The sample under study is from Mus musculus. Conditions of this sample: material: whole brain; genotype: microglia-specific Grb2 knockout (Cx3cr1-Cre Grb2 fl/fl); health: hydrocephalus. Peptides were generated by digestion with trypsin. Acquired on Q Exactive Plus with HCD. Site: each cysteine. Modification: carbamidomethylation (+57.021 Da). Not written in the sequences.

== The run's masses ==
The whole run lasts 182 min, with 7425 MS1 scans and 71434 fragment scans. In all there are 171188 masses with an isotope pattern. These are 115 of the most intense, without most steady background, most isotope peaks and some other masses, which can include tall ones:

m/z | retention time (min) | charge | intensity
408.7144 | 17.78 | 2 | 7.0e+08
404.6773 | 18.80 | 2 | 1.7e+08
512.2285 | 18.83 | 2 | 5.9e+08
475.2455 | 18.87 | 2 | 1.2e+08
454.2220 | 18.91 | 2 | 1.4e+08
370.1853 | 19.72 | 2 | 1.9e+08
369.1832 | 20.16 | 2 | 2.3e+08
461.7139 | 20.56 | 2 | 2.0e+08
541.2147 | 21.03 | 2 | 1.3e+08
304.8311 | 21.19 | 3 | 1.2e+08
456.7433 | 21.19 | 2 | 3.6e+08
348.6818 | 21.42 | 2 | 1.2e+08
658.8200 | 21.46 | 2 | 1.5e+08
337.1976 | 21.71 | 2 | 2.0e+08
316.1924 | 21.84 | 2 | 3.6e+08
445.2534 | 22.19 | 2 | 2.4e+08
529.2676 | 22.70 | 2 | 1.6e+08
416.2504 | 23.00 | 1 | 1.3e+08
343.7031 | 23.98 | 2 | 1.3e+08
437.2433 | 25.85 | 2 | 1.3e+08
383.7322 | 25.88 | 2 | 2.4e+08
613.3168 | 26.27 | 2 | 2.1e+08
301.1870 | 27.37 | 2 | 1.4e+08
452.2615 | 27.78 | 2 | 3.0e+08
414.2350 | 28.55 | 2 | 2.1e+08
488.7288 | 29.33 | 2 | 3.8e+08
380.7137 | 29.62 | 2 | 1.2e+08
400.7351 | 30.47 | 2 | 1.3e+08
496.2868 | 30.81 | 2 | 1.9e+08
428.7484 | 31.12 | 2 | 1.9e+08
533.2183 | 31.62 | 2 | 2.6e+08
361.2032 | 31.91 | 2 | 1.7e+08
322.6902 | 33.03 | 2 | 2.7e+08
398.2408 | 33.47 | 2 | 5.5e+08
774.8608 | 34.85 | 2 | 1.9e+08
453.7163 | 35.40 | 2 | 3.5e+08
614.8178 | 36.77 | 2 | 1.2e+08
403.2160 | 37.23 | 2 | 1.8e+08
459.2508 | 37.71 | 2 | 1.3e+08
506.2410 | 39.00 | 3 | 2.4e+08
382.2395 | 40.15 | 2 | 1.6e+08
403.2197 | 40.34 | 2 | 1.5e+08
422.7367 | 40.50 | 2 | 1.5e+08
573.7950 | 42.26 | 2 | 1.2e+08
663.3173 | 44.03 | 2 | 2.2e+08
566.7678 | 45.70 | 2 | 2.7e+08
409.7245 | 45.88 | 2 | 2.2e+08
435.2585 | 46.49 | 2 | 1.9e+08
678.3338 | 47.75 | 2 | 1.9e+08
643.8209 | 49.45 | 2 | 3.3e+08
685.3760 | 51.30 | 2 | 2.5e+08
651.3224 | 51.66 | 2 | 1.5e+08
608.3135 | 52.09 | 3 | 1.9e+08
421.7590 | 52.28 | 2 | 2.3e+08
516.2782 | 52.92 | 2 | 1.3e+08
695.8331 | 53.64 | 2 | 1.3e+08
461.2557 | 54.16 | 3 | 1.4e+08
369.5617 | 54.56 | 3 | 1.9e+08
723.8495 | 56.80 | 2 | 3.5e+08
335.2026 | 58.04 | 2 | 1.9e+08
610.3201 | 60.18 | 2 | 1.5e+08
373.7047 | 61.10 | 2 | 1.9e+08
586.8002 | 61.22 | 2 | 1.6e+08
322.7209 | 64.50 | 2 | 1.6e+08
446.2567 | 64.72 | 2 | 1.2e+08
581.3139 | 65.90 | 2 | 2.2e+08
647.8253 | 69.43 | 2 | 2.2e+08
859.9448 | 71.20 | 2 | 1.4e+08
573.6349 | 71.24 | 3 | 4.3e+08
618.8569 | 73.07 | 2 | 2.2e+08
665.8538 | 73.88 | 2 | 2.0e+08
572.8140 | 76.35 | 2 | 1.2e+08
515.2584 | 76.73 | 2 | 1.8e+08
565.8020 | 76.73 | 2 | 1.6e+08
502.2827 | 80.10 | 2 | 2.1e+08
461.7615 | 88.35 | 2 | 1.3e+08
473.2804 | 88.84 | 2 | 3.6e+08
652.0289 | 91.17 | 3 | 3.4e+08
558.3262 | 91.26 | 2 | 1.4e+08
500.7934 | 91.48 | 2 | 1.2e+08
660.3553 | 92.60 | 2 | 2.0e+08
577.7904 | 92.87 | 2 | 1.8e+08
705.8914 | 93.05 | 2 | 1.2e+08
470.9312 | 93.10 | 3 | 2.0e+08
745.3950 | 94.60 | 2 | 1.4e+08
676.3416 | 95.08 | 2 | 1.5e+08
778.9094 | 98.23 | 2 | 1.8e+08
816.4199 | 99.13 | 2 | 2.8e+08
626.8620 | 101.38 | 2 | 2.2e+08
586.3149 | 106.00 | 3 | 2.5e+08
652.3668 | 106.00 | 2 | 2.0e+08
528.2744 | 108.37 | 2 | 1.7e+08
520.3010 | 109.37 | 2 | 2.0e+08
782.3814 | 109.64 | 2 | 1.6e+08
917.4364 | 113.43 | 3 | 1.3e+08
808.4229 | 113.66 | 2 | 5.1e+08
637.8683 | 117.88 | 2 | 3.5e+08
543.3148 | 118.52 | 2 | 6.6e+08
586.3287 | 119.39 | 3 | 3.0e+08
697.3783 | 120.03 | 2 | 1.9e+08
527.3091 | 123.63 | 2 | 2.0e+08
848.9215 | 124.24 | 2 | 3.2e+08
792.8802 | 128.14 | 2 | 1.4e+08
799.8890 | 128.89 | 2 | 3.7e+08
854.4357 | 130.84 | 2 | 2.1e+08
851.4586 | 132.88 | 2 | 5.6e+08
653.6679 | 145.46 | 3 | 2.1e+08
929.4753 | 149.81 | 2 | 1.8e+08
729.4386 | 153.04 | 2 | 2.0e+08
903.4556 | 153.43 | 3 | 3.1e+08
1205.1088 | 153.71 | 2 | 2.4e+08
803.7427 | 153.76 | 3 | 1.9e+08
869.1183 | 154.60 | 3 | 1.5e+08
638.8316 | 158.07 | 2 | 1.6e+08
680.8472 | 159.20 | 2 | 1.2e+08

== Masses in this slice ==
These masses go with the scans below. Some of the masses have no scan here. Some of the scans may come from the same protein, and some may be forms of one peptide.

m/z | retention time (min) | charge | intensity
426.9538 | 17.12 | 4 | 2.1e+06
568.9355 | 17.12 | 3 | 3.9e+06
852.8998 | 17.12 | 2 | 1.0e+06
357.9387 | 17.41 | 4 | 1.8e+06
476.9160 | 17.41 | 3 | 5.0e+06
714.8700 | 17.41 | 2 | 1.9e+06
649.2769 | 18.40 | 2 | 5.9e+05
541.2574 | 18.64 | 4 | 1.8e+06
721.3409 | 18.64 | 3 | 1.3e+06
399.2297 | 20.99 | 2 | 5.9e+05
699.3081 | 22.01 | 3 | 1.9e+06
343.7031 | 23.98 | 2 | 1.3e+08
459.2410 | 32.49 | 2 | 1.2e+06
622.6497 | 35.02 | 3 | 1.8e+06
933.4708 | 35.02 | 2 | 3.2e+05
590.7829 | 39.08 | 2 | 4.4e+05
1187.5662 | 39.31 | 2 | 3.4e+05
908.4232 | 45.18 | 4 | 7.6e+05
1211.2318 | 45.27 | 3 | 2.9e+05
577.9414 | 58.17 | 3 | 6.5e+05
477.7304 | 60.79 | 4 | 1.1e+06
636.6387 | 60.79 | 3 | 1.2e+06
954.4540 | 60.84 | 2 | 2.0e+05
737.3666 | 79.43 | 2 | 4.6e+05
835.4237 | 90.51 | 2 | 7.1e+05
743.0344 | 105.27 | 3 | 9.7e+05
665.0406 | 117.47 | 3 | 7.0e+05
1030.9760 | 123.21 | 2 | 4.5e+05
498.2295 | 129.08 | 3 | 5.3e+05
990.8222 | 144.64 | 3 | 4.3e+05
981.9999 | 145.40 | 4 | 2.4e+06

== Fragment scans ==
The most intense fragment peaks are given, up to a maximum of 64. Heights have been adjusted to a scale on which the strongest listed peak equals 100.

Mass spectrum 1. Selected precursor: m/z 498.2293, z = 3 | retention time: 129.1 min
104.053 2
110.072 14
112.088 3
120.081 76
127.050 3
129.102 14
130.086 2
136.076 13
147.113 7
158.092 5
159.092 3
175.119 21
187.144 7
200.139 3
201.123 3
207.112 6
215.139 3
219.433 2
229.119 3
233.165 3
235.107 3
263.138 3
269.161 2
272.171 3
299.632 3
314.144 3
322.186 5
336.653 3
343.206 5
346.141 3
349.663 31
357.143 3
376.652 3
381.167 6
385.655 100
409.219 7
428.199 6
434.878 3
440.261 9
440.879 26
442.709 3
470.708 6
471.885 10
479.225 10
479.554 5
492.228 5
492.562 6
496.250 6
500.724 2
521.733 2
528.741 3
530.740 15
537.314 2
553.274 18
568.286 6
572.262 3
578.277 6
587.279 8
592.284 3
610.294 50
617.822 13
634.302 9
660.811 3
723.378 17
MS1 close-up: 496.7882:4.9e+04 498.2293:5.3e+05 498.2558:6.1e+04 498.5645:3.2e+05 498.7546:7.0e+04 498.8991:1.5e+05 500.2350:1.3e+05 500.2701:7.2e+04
First choice: GDFIALDLGGSSFR and a calcium ion in place of two protons (+37.947 Da), position not fixed by the fragments [90%]
Fragment matches: [(112.088, "Imm-R-NH3"), (120.081, "Imm-F"), (158.092, "y1-NH3"), (175.119, "y1"), (207.112, "internal SF-CO"), (235.107, "internal SF"), (322.186, "y2"), (409.219, "y3"), (440.879, "y12(3+)"), (479.225, "y4-NH3"), (492.228, "precursor-H2O(3+)"), (492.562, "precursor-H2O(3+) iso1"), (496.250, "y4"), (521.733, "y10-H2O(2+)"), (530.740, "y10(2+)"), (553.274, "y5"), (578.277, "y11-H2O(2+)"), (587.279, "y11(2+)"), (592.284, "y6-H2O"), (610.294, "y6"), (660.811, "y12(2+)"), (723.378, "y7")]

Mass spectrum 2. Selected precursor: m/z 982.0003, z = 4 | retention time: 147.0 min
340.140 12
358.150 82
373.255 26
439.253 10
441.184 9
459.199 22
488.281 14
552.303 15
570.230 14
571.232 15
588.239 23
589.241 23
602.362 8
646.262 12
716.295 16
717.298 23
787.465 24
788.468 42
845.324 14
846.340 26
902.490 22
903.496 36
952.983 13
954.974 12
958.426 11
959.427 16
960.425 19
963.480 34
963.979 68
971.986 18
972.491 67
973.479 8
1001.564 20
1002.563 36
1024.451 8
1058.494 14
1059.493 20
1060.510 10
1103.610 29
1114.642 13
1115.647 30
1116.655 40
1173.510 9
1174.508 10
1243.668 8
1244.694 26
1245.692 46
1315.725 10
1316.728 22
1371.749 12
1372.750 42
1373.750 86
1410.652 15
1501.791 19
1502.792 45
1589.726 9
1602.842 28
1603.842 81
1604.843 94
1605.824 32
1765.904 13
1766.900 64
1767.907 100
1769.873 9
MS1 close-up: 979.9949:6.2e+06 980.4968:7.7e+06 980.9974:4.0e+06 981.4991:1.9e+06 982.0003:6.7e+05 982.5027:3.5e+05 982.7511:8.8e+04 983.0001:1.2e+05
First choice: QAFTPSSTMMEVFLQEKPPAVATSTAAPPPPSSPLPSK [60%]
Fragment matches: [(552.303, "y11(2+)"), (1103.610, "y11"), (1245.692, "y13"), (1603.842, "y31(2+)"), (1605.824, "y17")]

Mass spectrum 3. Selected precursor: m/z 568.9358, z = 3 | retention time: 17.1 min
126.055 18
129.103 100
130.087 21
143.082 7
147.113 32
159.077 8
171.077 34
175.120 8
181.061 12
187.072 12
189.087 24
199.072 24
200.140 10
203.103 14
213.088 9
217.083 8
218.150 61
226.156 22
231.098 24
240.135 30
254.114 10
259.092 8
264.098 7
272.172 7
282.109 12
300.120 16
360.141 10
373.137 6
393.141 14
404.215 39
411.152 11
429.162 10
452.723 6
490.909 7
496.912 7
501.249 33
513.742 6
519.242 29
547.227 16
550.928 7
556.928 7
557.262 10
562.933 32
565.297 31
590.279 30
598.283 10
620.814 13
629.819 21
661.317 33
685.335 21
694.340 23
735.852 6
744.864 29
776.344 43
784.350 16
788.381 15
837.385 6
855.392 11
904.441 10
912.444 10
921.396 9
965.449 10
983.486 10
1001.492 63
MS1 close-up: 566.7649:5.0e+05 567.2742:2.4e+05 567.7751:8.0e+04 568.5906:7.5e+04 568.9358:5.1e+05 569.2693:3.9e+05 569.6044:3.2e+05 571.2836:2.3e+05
First choice: ESTEEKPKDAADGEAK [99%]
Fragment matches: [(129.103, "y1-H2O"), (130.087, "y1-NH3"), (143.082, "internal AA"), (147.113, "y1"), (159.077, "internal DA-CO"), (187.072, "internal DA"), (189.087, "a2"), (199.072, "b2-H2O"), (200.140, "y2-H2O"), (203.103, "internal TE-CO"), (213.088, "internal TE-H2O"), (217.083, "b2"), (218.150, "y2"), (226.156, "internal KP"), (231.098, "internal TE"), (259.092, "internal EE"), (300.120, "b3-H2O"), (360.141, "internal TEE"), (373.137, "internal DAAD"), (404.215, "y4"), (429.162, "b4-H2O"), (452.723, "y9(2+)"), (496.912, "y14(3+)"), (501.249, "y10(2+)"), (513.742, "b9-H2O(2+)"), (519.242, "y5"), (562.933, "precursor-H2O(3+)"), (565.297, "y11(2+)"), (590.279, "y6"), (598.283, "internal PKDAAD"), (620.814, "y12-H2O(2+)"), (629.819, "y12(2+)"), (661.317, "y7"), (685.335, "y13-H2O(2+)"), (694.340, "y13(2+)"), (735.852, "y14-H2O(2+)"), (744.864, "y14(2+)"), (776.344, "y8"), (788.381, "y15(2+)"), (904.441, "y9"), (983.486, "y10-H2O"), (1001.492, "y10")]

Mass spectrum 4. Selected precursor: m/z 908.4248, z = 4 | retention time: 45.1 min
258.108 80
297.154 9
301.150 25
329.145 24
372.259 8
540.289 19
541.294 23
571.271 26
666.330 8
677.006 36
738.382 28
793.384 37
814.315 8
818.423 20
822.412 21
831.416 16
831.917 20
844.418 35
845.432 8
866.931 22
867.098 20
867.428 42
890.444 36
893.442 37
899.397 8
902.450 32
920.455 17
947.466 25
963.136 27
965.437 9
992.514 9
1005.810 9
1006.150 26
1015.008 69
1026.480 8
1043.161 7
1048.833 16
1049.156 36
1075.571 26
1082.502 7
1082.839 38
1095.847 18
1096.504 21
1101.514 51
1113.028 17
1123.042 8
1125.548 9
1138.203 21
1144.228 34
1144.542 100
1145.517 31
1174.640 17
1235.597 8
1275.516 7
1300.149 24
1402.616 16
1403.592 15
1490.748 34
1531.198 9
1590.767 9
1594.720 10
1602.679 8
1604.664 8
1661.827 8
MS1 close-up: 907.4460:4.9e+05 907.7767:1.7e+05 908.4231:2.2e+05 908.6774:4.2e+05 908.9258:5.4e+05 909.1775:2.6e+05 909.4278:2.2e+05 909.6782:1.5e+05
First choice: AEGAGTEEEGTPKESEPQAAADATEVKESTEEKPK [99%]
Fragment matches: [(258.108, "b3"), (297.154, "internal PQA"), (301.150, "a4"), (329.145, "b4"), (372.259, "y3"), (571.271, "internal PKESE"), (677.006, "y19(3+)"), (738.382, "y13(2+)"), (818.423, "y7"), (822.412, "y15-H2O(2+)"), (831.416, "y15(2+)"), (831.917, "y15(2+) iso1"), (866.931, "y16(2+)"), (867.098, "y24(3+)"), (867.428, "y24(3+) iso1"), (893.442, "y17-H2O(2+)"), (902.450, "y17(2+)"), (947.466, "y8"), (1005.810, "y28(3+)"), (1006.150, "y28(3+) iso1"), (1015.008, "y19(2+)"), (1048.833, "y29(3+)"), (1075.571, "y9"), (1082.502, "y30(3+)"), (1101.514, "y31(3+)"), (1123.042, "y21(2+)"), (1174.640, "y10"), (1300.149, "y24(2+)"), (1590.767, "y14"), (1602.679, "b16"), (1661.827, "y15")]

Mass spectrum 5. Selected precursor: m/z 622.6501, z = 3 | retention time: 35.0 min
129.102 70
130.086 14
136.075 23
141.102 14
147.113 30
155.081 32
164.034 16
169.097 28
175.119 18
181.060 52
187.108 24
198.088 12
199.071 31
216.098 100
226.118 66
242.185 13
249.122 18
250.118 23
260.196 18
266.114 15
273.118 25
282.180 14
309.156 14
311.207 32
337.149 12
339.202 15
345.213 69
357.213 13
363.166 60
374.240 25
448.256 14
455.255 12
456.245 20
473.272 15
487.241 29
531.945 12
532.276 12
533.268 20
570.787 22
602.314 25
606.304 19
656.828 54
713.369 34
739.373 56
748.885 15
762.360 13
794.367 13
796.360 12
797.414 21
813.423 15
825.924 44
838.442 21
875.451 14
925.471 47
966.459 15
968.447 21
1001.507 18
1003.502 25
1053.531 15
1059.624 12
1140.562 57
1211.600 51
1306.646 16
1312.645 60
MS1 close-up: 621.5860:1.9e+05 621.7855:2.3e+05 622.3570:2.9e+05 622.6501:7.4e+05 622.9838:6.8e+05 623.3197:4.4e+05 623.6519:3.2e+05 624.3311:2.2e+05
First choice: SQGPALTASQSVHEQPTK [99%]
Fragment matches: [(129.102, "y1-H2O"), (130.086, "y1-NH3"), (141.102, "internal PA-CO"), (147.113, "y1"), (155.081, "internal GP"), (169.097, "internal PA"), (187.108, "internal SV"), (198.088, "b2-H2O"), (199.071, "b2-NH3"), (216.098, "b2"), (226.118, "internal QP"), (273.118, "b3"), (282.180, "internal PAL"), (339.202, "internal GPAL"), (345.213, "y3"), (357.213, "internal ALTA"), (456.245, "y4-NH3"), (473.272, "y4"), (531.945, "y15(3+)"), (532.276, "y15(3+) iso1"), (570.787, "y10(2+)"), (602.314, "y5"), (606.304, "y11(2+)"), (656.828, "y12(2+)"), (713.369, "y13(2+)"), (739.373, "y6"), (748.885, "y14(2+)"), (797.414, "y15(2+)"), (825.924, "y16(2+)"), (838.442, "y7"), (925.471, "y8"), (1053.531, "y9"), (1140.562, "y10"), (1211.600, "y11"), (1312.645, "y12")]

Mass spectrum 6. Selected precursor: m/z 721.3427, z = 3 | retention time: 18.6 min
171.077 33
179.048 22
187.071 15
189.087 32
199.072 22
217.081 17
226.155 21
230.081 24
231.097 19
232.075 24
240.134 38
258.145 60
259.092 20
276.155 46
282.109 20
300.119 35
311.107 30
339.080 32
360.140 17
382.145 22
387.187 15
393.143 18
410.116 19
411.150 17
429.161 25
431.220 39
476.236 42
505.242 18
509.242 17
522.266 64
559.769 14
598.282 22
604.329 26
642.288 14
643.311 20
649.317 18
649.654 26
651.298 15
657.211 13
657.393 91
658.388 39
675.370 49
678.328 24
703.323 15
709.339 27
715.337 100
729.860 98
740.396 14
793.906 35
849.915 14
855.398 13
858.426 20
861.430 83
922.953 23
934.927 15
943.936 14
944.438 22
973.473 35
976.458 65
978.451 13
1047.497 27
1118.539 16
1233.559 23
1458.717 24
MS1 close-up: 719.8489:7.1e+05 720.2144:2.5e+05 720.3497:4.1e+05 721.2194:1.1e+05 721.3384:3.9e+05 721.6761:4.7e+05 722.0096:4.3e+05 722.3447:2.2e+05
Compared with scan 3, this peptide measures about 457.22 Da heavier. Recurring here: that scan's b2. Shifted by that mass: that scan's y1 to 604.329 (y5 here), y2 to 675.370 (y6 here), y4 to 861.430 (y8 here), y5 to 976.458 (y9 here), y6 to 1047.497 (y10 here).
First choice: ESTEEKPKDAADGEAKAEEK [99%]
Fragment matches: [(187.071, "internal DA"), (189.087, "a2"), (199.072, "b2-H2O"), (217.081, "b2"), (226.155, "internal KP"), (231.097, "internal TE"), (258.145, "y2-H2O"), (259.092, "internal EE"), (276.155, "y2"), (300.119, "b3-H2O"), (360.140, "internal TEE"), (387.187, "y3-H2O"), (429.161, "b4-H2O"), (431.220, "y8(2+)"), (476.236, "y4"), (559.769, "y11(2+)"), (598.282, "internal PKDAAD"), (604.329, "y5"), (642.288, "b12-H2O(2+)"), (649.317, "y18(3+)"), (649.654, "y18(3+) iso1"), (651.298, "b12(2+)"), (675.370, "y6"), (678.328, "y19(3+)"), (715.337, "precursor-H2O(3+)"), (729.860, "y14(2+)"), (793.906, "y15(2+)"), (849.915, "y16-NH3(2+)"), (858.426, "y16(2+)"), (861.430, "y8"), (922.953, "y17(2+)"), (934.927, "b18-H2O(2+)"), (943.936, "b18(2+)"), (944.438, "b18(2+) iso1"), (973.473, "y18(2+)"), (976.458, "y9"), (1047.497, "y10"), (1118.539, "y11"), (1233.559, "y12"), (1458.717, "y14")]

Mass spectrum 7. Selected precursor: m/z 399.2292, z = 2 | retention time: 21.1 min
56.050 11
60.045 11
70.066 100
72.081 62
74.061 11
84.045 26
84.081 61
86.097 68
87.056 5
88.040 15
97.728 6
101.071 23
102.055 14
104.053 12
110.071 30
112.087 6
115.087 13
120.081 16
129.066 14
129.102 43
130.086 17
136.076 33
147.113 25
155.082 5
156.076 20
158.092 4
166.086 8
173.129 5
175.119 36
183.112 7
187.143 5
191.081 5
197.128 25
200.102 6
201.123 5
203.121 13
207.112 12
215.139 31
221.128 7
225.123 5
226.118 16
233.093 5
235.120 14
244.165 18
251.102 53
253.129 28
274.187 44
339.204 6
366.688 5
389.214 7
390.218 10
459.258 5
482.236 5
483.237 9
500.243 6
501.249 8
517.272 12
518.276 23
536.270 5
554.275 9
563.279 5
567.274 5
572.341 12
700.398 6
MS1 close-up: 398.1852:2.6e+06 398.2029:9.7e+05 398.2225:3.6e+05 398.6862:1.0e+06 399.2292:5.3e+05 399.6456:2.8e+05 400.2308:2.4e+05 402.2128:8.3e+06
First choice: PQITNPK [65%]
Fragment matches: [(70.066, "Imm-P"), (74.061, "Imm-T"), (84.045, "Imm-Q-NH3"), (84.081, "Imm-K-NH3"), (86.097, "Imm-L/I"), (87.056, "Imm-N"), (101.071, "Imm-Q"), (129.102, "y1-H2O"), (130.086, "y1-NH3"), (147.113, "y1"), (221.128, "y4-H2O(2+)"), (226.118, "b2"), (244.165, "y2"), (339.204, "b3"), (390.218, "precursor-H2O(2+)"), (459.258, "y4"), (572.341, "y5"), (700.398, "y6")]

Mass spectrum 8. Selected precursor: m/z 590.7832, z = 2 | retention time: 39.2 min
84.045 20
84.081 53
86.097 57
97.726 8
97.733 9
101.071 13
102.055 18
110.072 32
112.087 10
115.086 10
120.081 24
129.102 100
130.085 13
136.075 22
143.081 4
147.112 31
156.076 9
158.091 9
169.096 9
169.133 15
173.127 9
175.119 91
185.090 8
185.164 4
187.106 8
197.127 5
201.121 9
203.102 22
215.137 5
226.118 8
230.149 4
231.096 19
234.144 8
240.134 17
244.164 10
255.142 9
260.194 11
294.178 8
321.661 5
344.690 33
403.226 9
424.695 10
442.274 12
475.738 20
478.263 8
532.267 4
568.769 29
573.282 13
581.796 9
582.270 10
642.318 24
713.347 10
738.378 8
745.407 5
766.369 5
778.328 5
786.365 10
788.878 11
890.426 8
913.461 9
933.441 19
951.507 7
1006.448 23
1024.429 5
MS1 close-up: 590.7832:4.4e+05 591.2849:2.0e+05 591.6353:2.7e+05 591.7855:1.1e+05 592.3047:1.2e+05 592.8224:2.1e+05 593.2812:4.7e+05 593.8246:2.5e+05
First choice: TEFDRELDR [99%]
Fragment matches: [(84.045, "Imm-E-H2O"), (86.097, "Imm-L/I"), (102.055, "Imm-E"), (112.087, "Imm-R-NH3"), (120.081, "Imm-F"), (158.091, "y1-NH3"), (175.119, "y1"), (203.102, "a2"), (231.096, "b2"), (344.690, "y5(2+)"), (403.226, "y3"), (475.738, "y7(2+)"), (532.267, "y4"), (582.270, "precursor-NH3(2+)"), (778.328, "b6"), (786.365, "y6-NH3"), (933.441, "y7-NH3"), (1006.448, "b8")]

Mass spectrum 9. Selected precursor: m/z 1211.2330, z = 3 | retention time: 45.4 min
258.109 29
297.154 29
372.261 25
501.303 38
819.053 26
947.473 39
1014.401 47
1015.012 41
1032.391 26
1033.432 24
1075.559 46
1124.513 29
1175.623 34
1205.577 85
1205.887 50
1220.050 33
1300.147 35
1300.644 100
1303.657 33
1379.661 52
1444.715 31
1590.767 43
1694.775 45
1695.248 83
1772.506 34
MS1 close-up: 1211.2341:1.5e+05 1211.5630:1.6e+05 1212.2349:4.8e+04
First choice: AEGAGTEEEGTPKESEPQAAADATEVKESTEEKPK isolated at M+1 [90%]
Fragment matches: [(258.109, "b3"), (297.154, "internal PQA"), (372.261, "y3"), (501.303, "y4"), (947.473, "y8"), (1014.401, "b11-H2O"), (1015.012, "y19(2+)"), (1032.391, "b11"), (1075.559, "y9"), (1300.147, "y24(2+)"), (1300.644, "y24(2+) iso1"), (1303.657, "y11"), (1590.767, "y14")]

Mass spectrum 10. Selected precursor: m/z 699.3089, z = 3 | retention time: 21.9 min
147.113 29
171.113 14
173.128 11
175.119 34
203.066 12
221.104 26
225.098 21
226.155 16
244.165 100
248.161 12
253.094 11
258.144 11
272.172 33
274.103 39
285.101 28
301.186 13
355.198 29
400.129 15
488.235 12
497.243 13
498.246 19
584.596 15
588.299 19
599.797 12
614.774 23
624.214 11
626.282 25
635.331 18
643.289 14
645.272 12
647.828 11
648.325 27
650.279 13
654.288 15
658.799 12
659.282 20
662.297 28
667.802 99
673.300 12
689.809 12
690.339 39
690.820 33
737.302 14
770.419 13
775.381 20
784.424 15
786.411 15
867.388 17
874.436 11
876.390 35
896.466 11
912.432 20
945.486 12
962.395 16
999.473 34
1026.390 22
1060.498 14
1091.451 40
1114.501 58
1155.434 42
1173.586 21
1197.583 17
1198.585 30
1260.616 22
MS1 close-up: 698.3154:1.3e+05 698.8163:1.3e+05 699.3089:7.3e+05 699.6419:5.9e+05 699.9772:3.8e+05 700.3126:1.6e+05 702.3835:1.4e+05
First choice: unknown

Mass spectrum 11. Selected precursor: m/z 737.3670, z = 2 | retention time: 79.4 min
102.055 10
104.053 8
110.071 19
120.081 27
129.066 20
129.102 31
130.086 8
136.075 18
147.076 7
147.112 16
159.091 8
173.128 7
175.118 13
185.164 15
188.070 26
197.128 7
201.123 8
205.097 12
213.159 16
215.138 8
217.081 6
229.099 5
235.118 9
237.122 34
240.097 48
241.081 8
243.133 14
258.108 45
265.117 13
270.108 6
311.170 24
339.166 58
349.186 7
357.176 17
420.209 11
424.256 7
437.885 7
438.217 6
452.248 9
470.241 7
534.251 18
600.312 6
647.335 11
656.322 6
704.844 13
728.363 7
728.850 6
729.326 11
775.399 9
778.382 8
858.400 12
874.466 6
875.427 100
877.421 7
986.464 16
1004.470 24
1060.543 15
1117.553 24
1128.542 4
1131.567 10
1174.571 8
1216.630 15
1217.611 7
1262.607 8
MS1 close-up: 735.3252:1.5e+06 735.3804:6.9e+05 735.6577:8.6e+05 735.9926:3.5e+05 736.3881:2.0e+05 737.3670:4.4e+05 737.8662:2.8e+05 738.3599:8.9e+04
First choice: EQVLEPMLNGTDK [99%]
Fragment matches: [(102.055, "a1"), (104.053, "Imm-M"), (129.102, "y1-H2O"), (130.086, "y1-NH3"), (147.112, "y1"), (185.164, "internal VL-CO"), (213.159, "internal VL"), (215.138, "internal LE-CO"), (217.081, "internal TD"), (229.099, "internal PM"), (240.097, "b2-H2O"), (241.081, "b2-NH3"), (243.133, "internal LE"), (258.108, "b2"), (339.166, "b3-H2O"), (357.176, "b3"), (420.209, "y4"), (438.217, "y8(2+)"), (452.248, "b4-H2O"), (534.251, "y5"), (647.335, "y6"), (728.363, "precursor-H2O(2+)"), (728.850, "precursor-NH3(2+)"), (778.382, "y7"), (858.400, "y8-NH3"), (875.427, "y8"), (986.464, "y9-H2O"), (1004.470, "y9"), (1117.553, "y10"), (1216.630, "y11")]

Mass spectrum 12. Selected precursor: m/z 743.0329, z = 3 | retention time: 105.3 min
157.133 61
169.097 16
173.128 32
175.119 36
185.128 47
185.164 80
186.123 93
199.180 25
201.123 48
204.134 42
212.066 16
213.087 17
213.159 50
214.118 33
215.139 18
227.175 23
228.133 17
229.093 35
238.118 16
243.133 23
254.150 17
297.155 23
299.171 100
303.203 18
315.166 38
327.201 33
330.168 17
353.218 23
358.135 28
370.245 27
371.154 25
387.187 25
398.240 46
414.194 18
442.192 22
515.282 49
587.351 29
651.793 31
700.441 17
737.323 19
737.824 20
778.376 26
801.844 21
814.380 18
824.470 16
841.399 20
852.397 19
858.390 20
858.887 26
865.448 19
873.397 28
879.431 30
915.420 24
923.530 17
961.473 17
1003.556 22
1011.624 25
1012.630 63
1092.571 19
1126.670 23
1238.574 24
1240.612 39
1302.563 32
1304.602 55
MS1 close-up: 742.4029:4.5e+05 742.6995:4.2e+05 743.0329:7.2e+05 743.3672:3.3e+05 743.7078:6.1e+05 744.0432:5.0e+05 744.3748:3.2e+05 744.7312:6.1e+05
First choice: AINVLLEGNPDTHSWEM(+15.99)VGK isolated at M+1 [90%]
Fragment matches: [(157.133, "a2"), (185.128, "b2"), (186.123, "y2-H2O"), (204.134, "y2"), (299.171, "b3"), (303.203, "y3"), (327.201, "internal INV"), (370.245, "a4"), (398.240, "b4"), (414.194, "internal LEGN"), (515.282, "y5-CH4SO"), (651.793, "y11(2+)"), (737.323, "y13(2+)"), (737.824, "y13(2+) iso1"), (801.844, "y14(2+)"), (852.397, "y7"), (858.390, "y15(2+)"), (858.887, "y15(2+) iso1"), (1003.556, "b10-H2O"), (1238.574, "y11-CH4SO"), (1302.563, "y11")]

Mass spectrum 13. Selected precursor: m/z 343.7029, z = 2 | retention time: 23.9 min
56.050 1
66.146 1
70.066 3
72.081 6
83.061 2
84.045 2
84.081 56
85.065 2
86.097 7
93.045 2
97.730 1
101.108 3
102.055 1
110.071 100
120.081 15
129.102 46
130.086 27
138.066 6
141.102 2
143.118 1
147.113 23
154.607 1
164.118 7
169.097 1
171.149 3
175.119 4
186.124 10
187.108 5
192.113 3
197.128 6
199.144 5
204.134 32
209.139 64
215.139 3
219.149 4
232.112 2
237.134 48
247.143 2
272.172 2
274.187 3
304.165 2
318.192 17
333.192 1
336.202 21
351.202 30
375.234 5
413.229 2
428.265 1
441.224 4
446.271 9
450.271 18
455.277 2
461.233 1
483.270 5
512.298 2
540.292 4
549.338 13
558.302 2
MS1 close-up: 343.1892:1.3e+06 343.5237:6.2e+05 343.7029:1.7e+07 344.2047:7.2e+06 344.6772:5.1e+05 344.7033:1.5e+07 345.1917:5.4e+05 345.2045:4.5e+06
First choice: TAGRPGK [30%]
Fragment matches: [(70.066, "Imm-P"), (84.081, "Imm-K-NH3"), (101.108, "Imm-K"), (129.102, "y1-H2O"), (130.086, "y1-NH3"), (147.113, "y1"), (186.124, "y2-H2O"), (187.108, "y2-NH3"), (204.134, "y2"), (483.270, "b5"), (512.298, "a6"), (540.292, "b6")]

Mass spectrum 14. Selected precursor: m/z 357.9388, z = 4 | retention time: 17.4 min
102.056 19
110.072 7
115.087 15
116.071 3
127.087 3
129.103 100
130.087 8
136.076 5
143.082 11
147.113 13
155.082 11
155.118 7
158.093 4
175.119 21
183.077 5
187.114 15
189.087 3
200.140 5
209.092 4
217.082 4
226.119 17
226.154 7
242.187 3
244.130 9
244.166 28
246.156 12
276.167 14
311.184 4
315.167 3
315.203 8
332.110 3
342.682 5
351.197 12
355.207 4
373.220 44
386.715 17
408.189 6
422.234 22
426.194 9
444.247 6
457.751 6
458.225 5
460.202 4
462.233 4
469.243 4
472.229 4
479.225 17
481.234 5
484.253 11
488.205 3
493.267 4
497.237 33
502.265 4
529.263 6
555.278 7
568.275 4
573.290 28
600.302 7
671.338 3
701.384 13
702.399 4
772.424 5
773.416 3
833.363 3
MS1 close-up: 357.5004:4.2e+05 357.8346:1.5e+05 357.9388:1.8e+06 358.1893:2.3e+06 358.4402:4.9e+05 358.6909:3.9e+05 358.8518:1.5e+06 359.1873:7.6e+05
First choice: EADKAAAAKEEAPK [99%]
Fragment matches: [(102.056, "a1"), (129.103, "y1-H2O"), (130.087, "y1-NH3"), (147.113, "y1"), (183.077, "b2-H2O"), (226.154, "y2-H2O"), (244.166, "y2"), (315.167, "internal ADK"), (315.203, "y3"), (342.682, "y6-NH3(2+)"), (351.197, "y6(2+)"), (386.715, "y7(2+)"), (422.234, "y8(2+)"), (444.247, "y4"), (457.751, "y9(2+)"), (458.225, "internal AKEE"), (493.267, "y10(2+)"), (497.237, "b5-H2O"), (555.278, "y5-H2O"), (568.275, "b6-H2O"), (573.290, "y5"), (701.384, "y6"), (772.424, "y7")]

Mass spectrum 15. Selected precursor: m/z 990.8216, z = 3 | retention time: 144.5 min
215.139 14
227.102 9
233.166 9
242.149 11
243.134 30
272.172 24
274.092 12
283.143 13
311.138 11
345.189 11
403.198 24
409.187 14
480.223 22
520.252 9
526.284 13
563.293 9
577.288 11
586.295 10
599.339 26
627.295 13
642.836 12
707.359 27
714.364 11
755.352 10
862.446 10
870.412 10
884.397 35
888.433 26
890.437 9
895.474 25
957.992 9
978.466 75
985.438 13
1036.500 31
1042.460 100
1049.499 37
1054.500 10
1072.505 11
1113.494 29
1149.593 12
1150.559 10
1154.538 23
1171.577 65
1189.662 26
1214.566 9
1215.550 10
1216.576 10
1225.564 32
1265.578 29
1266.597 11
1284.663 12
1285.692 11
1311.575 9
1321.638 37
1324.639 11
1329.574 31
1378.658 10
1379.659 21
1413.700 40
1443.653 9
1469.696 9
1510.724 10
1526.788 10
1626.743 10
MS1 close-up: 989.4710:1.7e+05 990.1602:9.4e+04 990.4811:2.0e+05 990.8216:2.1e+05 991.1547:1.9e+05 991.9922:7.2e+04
First choice: unidentified

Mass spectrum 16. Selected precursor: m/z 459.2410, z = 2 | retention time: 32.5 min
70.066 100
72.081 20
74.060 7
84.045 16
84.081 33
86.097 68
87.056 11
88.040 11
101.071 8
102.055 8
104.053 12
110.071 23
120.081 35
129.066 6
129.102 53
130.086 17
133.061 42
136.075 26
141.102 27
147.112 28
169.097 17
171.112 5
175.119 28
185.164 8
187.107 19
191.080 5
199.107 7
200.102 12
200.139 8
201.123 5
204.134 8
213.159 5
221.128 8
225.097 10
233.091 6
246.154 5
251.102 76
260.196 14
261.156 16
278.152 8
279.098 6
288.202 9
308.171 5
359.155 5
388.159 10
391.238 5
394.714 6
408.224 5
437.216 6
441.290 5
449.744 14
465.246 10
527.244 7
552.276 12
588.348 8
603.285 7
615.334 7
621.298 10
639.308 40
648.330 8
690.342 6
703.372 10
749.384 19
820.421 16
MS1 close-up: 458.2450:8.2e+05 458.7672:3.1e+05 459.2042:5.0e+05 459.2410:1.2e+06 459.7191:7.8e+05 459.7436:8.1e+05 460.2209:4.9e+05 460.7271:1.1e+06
First choice: PATEQLMK [85%]
Fragment matches: [(70.066, "Imm-P"), (74.060, "Imm-T"), (84.045, "Imm-E-H2O"), (84.081, "Imm-K-NH3"), (86.097, "Imm-L/I"), (101.071, "Imm-Q"), (102.055, "Imm-E"), (104.053, "Imm-M"), (129.102, "y1-H2O"), (130.086, "y1-NH3"), (141.102, "a2"), (147.112, "y1"), (169.097, "b2"), (278.152, "y2"), (359.155, "internal TEQ"), (391.238, "y3"), (527.244, "b5"), (648.330, "y5"), (749.384, "y6"), (820.421, "y7")]

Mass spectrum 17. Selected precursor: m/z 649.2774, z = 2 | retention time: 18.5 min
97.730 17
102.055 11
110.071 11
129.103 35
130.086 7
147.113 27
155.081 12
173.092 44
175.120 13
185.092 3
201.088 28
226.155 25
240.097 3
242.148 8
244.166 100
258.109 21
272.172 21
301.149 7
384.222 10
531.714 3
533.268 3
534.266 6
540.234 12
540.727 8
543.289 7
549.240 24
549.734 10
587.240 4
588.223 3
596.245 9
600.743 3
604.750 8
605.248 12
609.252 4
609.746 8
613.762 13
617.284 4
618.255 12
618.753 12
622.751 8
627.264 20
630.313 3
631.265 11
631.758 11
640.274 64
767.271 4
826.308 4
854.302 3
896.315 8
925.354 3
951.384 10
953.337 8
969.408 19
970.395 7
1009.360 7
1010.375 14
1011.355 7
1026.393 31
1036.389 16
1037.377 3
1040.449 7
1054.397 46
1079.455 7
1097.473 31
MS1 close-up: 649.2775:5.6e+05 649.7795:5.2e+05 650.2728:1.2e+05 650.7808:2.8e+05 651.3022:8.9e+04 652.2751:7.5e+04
First choice: AEGAGTEEEGTPK with a sodium ion in place of a proton (+21.982 Da) (unlocalised) [90%]
Fragment matches: [(102.055, "Imm-E"), (129.103, "y1-H2O"), (130.086, "y1-NH3"), (147.113, "y1"), (173.092, "a2"), (201.088, "b2"), (226.155, "y2-H2O"), (240.097, "b3-H2O"), (244.166, "y2"), (258.109, "b3"), (384.222, "y4-H2O"), (540.234, "y11-H2O(2+)"), (540.727, "y11-NH3(2+)"), (549.240, "y11(2+)"), (604.750, "y12-H2O(2+)"), (605.248, "y12-NH3(2+)"), (613.762, "y12(2+)"), (640.274, "precursor-H2O(2+)"), (896.315, "b9"), (925.354, "a10"), (953.337, "b10"), (969.408, "y9"), (1026.393, "a11"), (1036.389, "b11-H2O"), (1040.449, "y10"), (1054.397, "b11"), (1079.455, "y11-H2O"), (1097.473, "y11")]

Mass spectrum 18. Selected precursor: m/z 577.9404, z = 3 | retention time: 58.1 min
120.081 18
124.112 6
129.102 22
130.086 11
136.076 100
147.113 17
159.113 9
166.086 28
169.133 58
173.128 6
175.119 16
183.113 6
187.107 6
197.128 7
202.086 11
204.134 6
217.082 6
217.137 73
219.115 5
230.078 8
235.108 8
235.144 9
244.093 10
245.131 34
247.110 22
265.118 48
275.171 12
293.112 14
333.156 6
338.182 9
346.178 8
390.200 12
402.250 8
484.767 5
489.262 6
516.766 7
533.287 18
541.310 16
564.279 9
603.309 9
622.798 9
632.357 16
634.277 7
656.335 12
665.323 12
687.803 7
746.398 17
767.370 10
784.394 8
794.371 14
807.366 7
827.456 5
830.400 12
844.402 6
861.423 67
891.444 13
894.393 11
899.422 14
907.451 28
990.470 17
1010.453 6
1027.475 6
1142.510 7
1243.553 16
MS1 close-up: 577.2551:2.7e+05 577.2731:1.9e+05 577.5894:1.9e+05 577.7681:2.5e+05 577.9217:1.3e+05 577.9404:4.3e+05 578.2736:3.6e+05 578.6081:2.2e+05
First choice: IMIMTDQDQDGSHIK [99%]
Fragment matches: [(129.102, "y1-H2O"), (130.086, "y1-NH3"), (147.113, "y1"), (217.137, "a2"), (245.131, "b2"), (338.182, "internal SHI"), (346.178, "internal IMT"), (541.310, "y5"), (656.335, "y6"), (687.803, "y12(2+)"), (767.370, "y7-NH3"), (784.394, "y7"), (899.422, "y8"), (1010.453, "y9-NH3"), (1027.475, "y9"), (1142.510, "y10"), (1243.553, "y11")]

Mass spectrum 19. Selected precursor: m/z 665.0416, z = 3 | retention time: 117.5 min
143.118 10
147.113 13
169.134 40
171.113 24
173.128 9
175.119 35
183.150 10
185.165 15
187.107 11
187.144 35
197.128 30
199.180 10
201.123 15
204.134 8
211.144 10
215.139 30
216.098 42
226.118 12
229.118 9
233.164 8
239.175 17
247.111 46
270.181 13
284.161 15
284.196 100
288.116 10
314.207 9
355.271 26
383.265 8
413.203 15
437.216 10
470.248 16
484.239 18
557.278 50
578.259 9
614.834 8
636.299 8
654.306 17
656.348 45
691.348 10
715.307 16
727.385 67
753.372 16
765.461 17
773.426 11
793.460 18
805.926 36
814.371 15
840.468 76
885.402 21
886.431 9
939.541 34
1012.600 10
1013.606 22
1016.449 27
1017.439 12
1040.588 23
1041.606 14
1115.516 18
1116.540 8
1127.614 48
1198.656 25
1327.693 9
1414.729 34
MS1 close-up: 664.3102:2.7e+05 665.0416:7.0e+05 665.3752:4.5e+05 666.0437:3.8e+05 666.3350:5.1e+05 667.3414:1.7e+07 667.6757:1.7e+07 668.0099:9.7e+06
First choice: LGLVPVSEASTVIAVSSAHR [99%]
Fragment matches: [(143.118, "a2"), (169.134, "internal VP-CO"), (171.113, "b2"), (173.128, "internal TV-CO"), (175.119, "y1"), (187.107, "internal VS"), (197.128, "internal VP"), (201.123, "internal TV"), (270.181, "internal GLV"), (284.161, "internal PVS"), (284.196, "b3"), (288.116, "internal SEA"), (314.207, "internal TVI"), (355.271, "a4"), (383.265, "b4"), (413.203, "internal PVSE"), (470.248, "y4"), (484.239, "internal PVSEA"), (557.278, "y5"), (656.348, "y6"), (727.385, "y7"), (805.926, "y16(2+)"), (840.468, "y8"), (939.541, "y9"), (1040.588, "y10"), (1127.614, "y11"), (1198.656, "y12"), (1327.693, "y13"), (1414.729, "y14")]

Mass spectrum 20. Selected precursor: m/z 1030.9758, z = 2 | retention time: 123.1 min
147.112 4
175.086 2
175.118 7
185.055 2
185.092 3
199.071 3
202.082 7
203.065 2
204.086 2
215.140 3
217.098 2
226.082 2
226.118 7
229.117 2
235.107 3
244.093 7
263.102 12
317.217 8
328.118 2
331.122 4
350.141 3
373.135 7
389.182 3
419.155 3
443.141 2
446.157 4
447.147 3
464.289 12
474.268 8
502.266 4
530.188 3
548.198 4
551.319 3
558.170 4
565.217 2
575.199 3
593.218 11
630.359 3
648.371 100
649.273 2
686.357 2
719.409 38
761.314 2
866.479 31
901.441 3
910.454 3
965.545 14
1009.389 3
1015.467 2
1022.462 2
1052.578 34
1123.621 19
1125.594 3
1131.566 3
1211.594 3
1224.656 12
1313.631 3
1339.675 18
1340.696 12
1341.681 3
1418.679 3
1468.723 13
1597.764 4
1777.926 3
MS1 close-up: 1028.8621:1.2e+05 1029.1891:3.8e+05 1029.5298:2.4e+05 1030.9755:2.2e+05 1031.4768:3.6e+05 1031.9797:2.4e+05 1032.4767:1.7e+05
First choice: FDSNEEDTASVFAPSFGLK [99%]
Fragment matches: [(147.112, "y1"), (185.055, "internal DS-H2O"), (185.092, "internal PS"), (202.082, "internal SN"), (203.065, "internal DS"), (226.082, "internal NE-H2O"), (235.107, "a2"), (244.093, "internal NE"), (263.102, "b2"), (317.217, "y3"), (331.122, "internal SNE"), (350.141, "b3"), (373.135, "internal NEE"), (389.182, "internal PSFG"), (447.147, "b4-NH3"), (464.289, "y4"), (474.268, "y9-H2O(2+)"), (502.266, "internal PSFGL"), (551.319, "y5"), (575.199, "b5-H2O"), (593.218, "b5"), (630.359, "y6-H2O"), (648.371, "y6"), (719.409, "y7"), (866.479, "y8"), (965.545, "y9"), (1009.389, "b9"), (1022.462, "precursor-NH3(2+)"), (1052.578, "y10"), (1123.621, "y11"), (1224.656, "y12"), (1339.675, "y13"), (1468.723, "y14"), (1597.764, "y15")]

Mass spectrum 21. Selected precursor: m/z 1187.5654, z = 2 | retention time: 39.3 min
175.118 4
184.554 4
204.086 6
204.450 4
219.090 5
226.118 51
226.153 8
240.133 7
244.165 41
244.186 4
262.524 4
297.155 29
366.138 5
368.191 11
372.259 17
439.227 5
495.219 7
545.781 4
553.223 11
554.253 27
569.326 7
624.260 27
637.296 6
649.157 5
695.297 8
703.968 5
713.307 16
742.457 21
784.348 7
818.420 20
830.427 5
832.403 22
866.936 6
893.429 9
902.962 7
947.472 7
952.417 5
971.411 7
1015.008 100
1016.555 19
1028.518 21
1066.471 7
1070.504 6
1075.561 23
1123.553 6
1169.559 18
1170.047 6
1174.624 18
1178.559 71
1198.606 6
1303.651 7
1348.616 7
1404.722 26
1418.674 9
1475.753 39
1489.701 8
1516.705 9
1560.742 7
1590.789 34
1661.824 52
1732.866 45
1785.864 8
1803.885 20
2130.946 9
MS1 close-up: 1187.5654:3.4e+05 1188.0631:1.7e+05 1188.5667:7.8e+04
Relative to scan 4, this peptide measures about 1256.55 Da lighter. Shared peaks include scan 4's y7, y8, y9, y10, y14, y15, y16(2+) and y19(2+).
First choice: ESEPQAAADATEVKESTEEKPK [99%]
Fragment matches: [(226.118, "internal PQ"), (226.153, "y2-H2O"), (244.165, "y2"), (297.155, "internal PQA"), (368.191, "internal PQAA"), (372.259, "y3"), (439.227, "internal PQAAA"), (553.223, "b5-H2O"), (554.253, "internal PQAAAD"), (624.260, "b6-H2O"), (695.297, "b7-H2O"), (713.307, "b7"), (784.348, "b8"), (818.420, "y7"), (866.936, "y16(2+)"), (947.472, "y8"), (952.417, "b10-H2O"), (1015.008, "y19(2+)"), (1070.504, "y20-H2O(2+)"), (1075.561, "y9"), (1174.624, "y10"), (1178.559, "precursor-H2O(2+)"), (1303.651, "y11"), (1404.722, "y12"), (1475.753, "y13"), (1590.789, "y14"), (1661.824, "y15"), (1732.866, "y16"), (1785.864, "y17-H2O"), (1803.885, "y17"), (2130.946, "b20")]

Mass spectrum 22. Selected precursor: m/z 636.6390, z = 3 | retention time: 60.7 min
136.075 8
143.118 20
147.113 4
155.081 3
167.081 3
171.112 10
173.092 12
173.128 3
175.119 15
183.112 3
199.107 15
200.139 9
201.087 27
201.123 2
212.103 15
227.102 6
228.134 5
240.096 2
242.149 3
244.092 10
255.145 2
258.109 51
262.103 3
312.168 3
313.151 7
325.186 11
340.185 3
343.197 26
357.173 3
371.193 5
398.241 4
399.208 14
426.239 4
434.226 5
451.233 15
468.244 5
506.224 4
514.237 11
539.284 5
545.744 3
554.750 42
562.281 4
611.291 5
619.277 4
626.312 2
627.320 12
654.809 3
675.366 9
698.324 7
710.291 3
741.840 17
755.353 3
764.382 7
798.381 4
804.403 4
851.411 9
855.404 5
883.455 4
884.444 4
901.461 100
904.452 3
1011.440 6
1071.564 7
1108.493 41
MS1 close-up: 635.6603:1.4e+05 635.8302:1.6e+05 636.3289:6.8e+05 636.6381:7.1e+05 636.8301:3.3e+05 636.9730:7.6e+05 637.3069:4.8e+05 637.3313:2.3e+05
First choice: TPNLSSSLPCSHLDSHR [99%]
Fragment matches: [(171.112, "a2"), (175.119, "y1"), (199.107, "b2"), (244.092, "internal SSS-H2O"), (262.103, "internal SSS"), (313.151, "b3"), (325.186, "internal PNL"), (399.208, "y3"), (506.224, "y8(2+)"), (514.237, "y4"), (545.744, "y9-H2O(2+)"), (554.750, "y9(2+)"), (611.291, "y10(2+)"), (627.320, "y5"), (654.809, "y11(2+)"), (698.324, "y12(2+)"), (710.291, "internal PCSHLD"), (741.840, "y13(2+)"), (755.353, "b14(2+)"), (764.382, "y6"), (798.381, "y14(2+)"), (851.411, "y7"), (855.404, "y15(2+)"), (1011.440, "y8"), (1108.493, "y9")]
Looks chimeric with: AEGIPELQASEK [z=2] - y1 147.113, b2 201.087, b3 258.109, b4 371.193, y4 434.226, b5 468.244, y5 562.281, y6 675.366, y8 901.461, y10 1071.564

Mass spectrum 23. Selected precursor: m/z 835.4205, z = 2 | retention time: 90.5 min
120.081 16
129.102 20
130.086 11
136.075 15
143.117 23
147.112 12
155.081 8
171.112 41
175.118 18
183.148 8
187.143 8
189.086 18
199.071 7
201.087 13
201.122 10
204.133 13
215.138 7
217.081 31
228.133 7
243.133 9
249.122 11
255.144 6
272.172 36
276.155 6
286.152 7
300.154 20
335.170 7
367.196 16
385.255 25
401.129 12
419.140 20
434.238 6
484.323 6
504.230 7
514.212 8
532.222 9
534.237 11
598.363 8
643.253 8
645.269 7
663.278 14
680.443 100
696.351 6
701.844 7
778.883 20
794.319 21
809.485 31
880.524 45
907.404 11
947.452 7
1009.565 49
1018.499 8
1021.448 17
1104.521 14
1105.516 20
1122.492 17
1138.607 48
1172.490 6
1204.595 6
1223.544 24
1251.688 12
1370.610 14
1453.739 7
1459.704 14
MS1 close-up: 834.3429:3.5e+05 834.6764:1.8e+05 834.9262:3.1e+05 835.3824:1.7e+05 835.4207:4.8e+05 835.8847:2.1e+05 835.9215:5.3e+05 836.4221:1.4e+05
First choice: SESDLEEAEPVVIPR [99%]
Fragment matches: [(175.118, "y1"), (189.086, "a2"), (199.071, "b2-H2O"), (201.087, "internal EA"), (215.138, "internal LE-CO"), (217.081, "b2"), (243.133, "internal LE"), (255.144, "y2-NH3"), (272.172, "y2"), (385.255, "y3"), (401.129, "b4-H2O"), (419.140, "b4"), (484.323, "y4"), (504.230, "a5"), (514.212, "b5-H2O"), (532.222, "b5"), (643.253, "b6-H2O"), (680.443, "y6"), (809.485, "y7"), (880.524, "y8"), (1009.565, "y9"), (1138.607, "y10"), (1251.688, "y11"), (1453.739, "y13")]
Looks chimeric with: VAEFTTNLMEEEEK [z=2] - y1 147.112, b2 171.112, y2 276.155, b3 300.154, y4 534.237, y5 663.278, y6 794.319, y7 907.404, y8 1021.448, y9 1122.492, y10 1223.544, y11 1370.610

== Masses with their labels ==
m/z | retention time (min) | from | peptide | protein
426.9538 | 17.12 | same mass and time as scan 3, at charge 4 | ESTEEKPKDAADGEAK | Basp1
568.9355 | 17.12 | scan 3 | ESTEEKPKDAADGEAK | Basp1
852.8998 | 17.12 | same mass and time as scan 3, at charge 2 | ESTEEKPKDAADGEAK | Basp1
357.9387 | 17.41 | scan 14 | EADKAAAAKEEAPK | Basp1
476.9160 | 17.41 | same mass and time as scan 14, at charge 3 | EADKAAAAKEEAPK | Basp1
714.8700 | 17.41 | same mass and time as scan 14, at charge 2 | EADKAAAAKEEAPK | Basp1
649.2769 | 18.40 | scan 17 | AEGAGTEEEGTPK, carrying a sodium ion in place of a proton (+21.982 Da) at an undetermined site | Basp1
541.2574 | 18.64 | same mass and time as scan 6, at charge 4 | ESTEEKPKDAADGEAKAEEK | Basp1
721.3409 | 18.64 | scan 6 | ESTEEKPKDAADGEAKAEEK | Basp1
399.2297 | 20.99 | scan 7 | PQITNPK (uncertain) | Wbp11, if the peptide is right
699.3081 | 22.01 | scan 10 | not assigned | -
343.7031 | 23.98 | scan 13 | TAGRPGK (only a guess) | Gatad2b, if the peptide is right
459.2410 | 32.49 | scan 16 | PATEQLMK | Tnik
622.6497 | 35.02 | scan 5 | SQGPALTASQSVHEQPTK | Tnik
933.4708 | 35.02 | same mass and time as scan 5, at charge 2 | SQGPALTASQSVHEQPTK | Tnik
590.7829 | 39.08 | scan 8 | TEFDRELDR | Hk1
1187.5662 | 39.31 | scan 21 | ESEPQAAADATEVKESTEEKPK | Basp1
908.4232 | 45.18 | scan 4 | AEGAGTEEEGTPKESEPQAAADATEVKESTEEKPK | Basp1
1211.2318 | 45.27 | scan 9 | AEGAGTEEEGTPKESEPQAAADATEVKESTEEKPK isolated at M+1 | Basp1
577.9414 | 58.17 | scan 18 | IMIMTDQDQDGSHIK | Top2b (or a close relative)
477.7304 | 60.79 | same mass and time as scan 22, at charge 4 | TPNLSSSLPCSHLDSHR | Dbn1
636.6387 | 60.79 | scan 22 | TPNLSSSLPCSHLDSHR | Dbn1
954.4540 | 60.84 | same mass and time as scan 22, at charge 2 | TPNLSSSLPCSHLDSHR | Dbn1
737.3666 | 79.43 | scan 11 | EQVLEPMLNGTDK | Top2b
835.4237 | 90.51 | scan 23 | SESDLEEAEPVVIPR | Top2b
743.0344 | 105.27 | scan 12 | AINVLLEGNPDTHSWEM(+15.99)VGK isolated at M+1 | -
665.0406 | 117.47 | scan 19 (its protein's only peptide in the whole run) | LGLVPVSEASTVIAVSSAHR | Mocs2 (rests on one peptide)
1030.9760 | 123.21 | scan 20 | FDSNEEDTASVFAPSFGLK | Top2b
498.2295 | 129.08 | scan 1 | GDFIALDLGGSSFR plus a calcium ion in place of two protons (+37.947 Da), site not determined | Hk1
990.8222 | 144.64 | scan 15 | not assigned | -
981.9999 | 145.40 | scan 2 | QAFTPSSTMMEVFLQEKPPAVATSTAAPPPPSSPLPSK (uncertain) | Ubap2l, if the peptide is right

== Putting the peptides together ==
- Scans 1 and 8: 2 peptides of Hexokinase-1 (Hk1, P17710). These scans cover residues 134-147 and 331-339 of its 974 residues.
- Scans 3, 4, 6, 9, 14, 17 and 21: 6 peptides of Brain acid soluble protein 1 (Basp1, Q91XV3). These scans cover residues 26-86 of its 226 residues.
- Scans 5 and 16: 2 peptides of Traf2 and NCK-interacting protein kinase (Tnik, P83510). These scans cover residues 278-285 and 571-588 of its 1323 residues.
- Scans 11, 18, 20 and 23: 4 peptides of DNA topoisomerase 2-beta (Top2b, Q64511). These scans cover residues 545-559, 946-958, 1330-1344 and 1451-1469 of its 1612 residues. 1 of the peptides could also come from a close relative.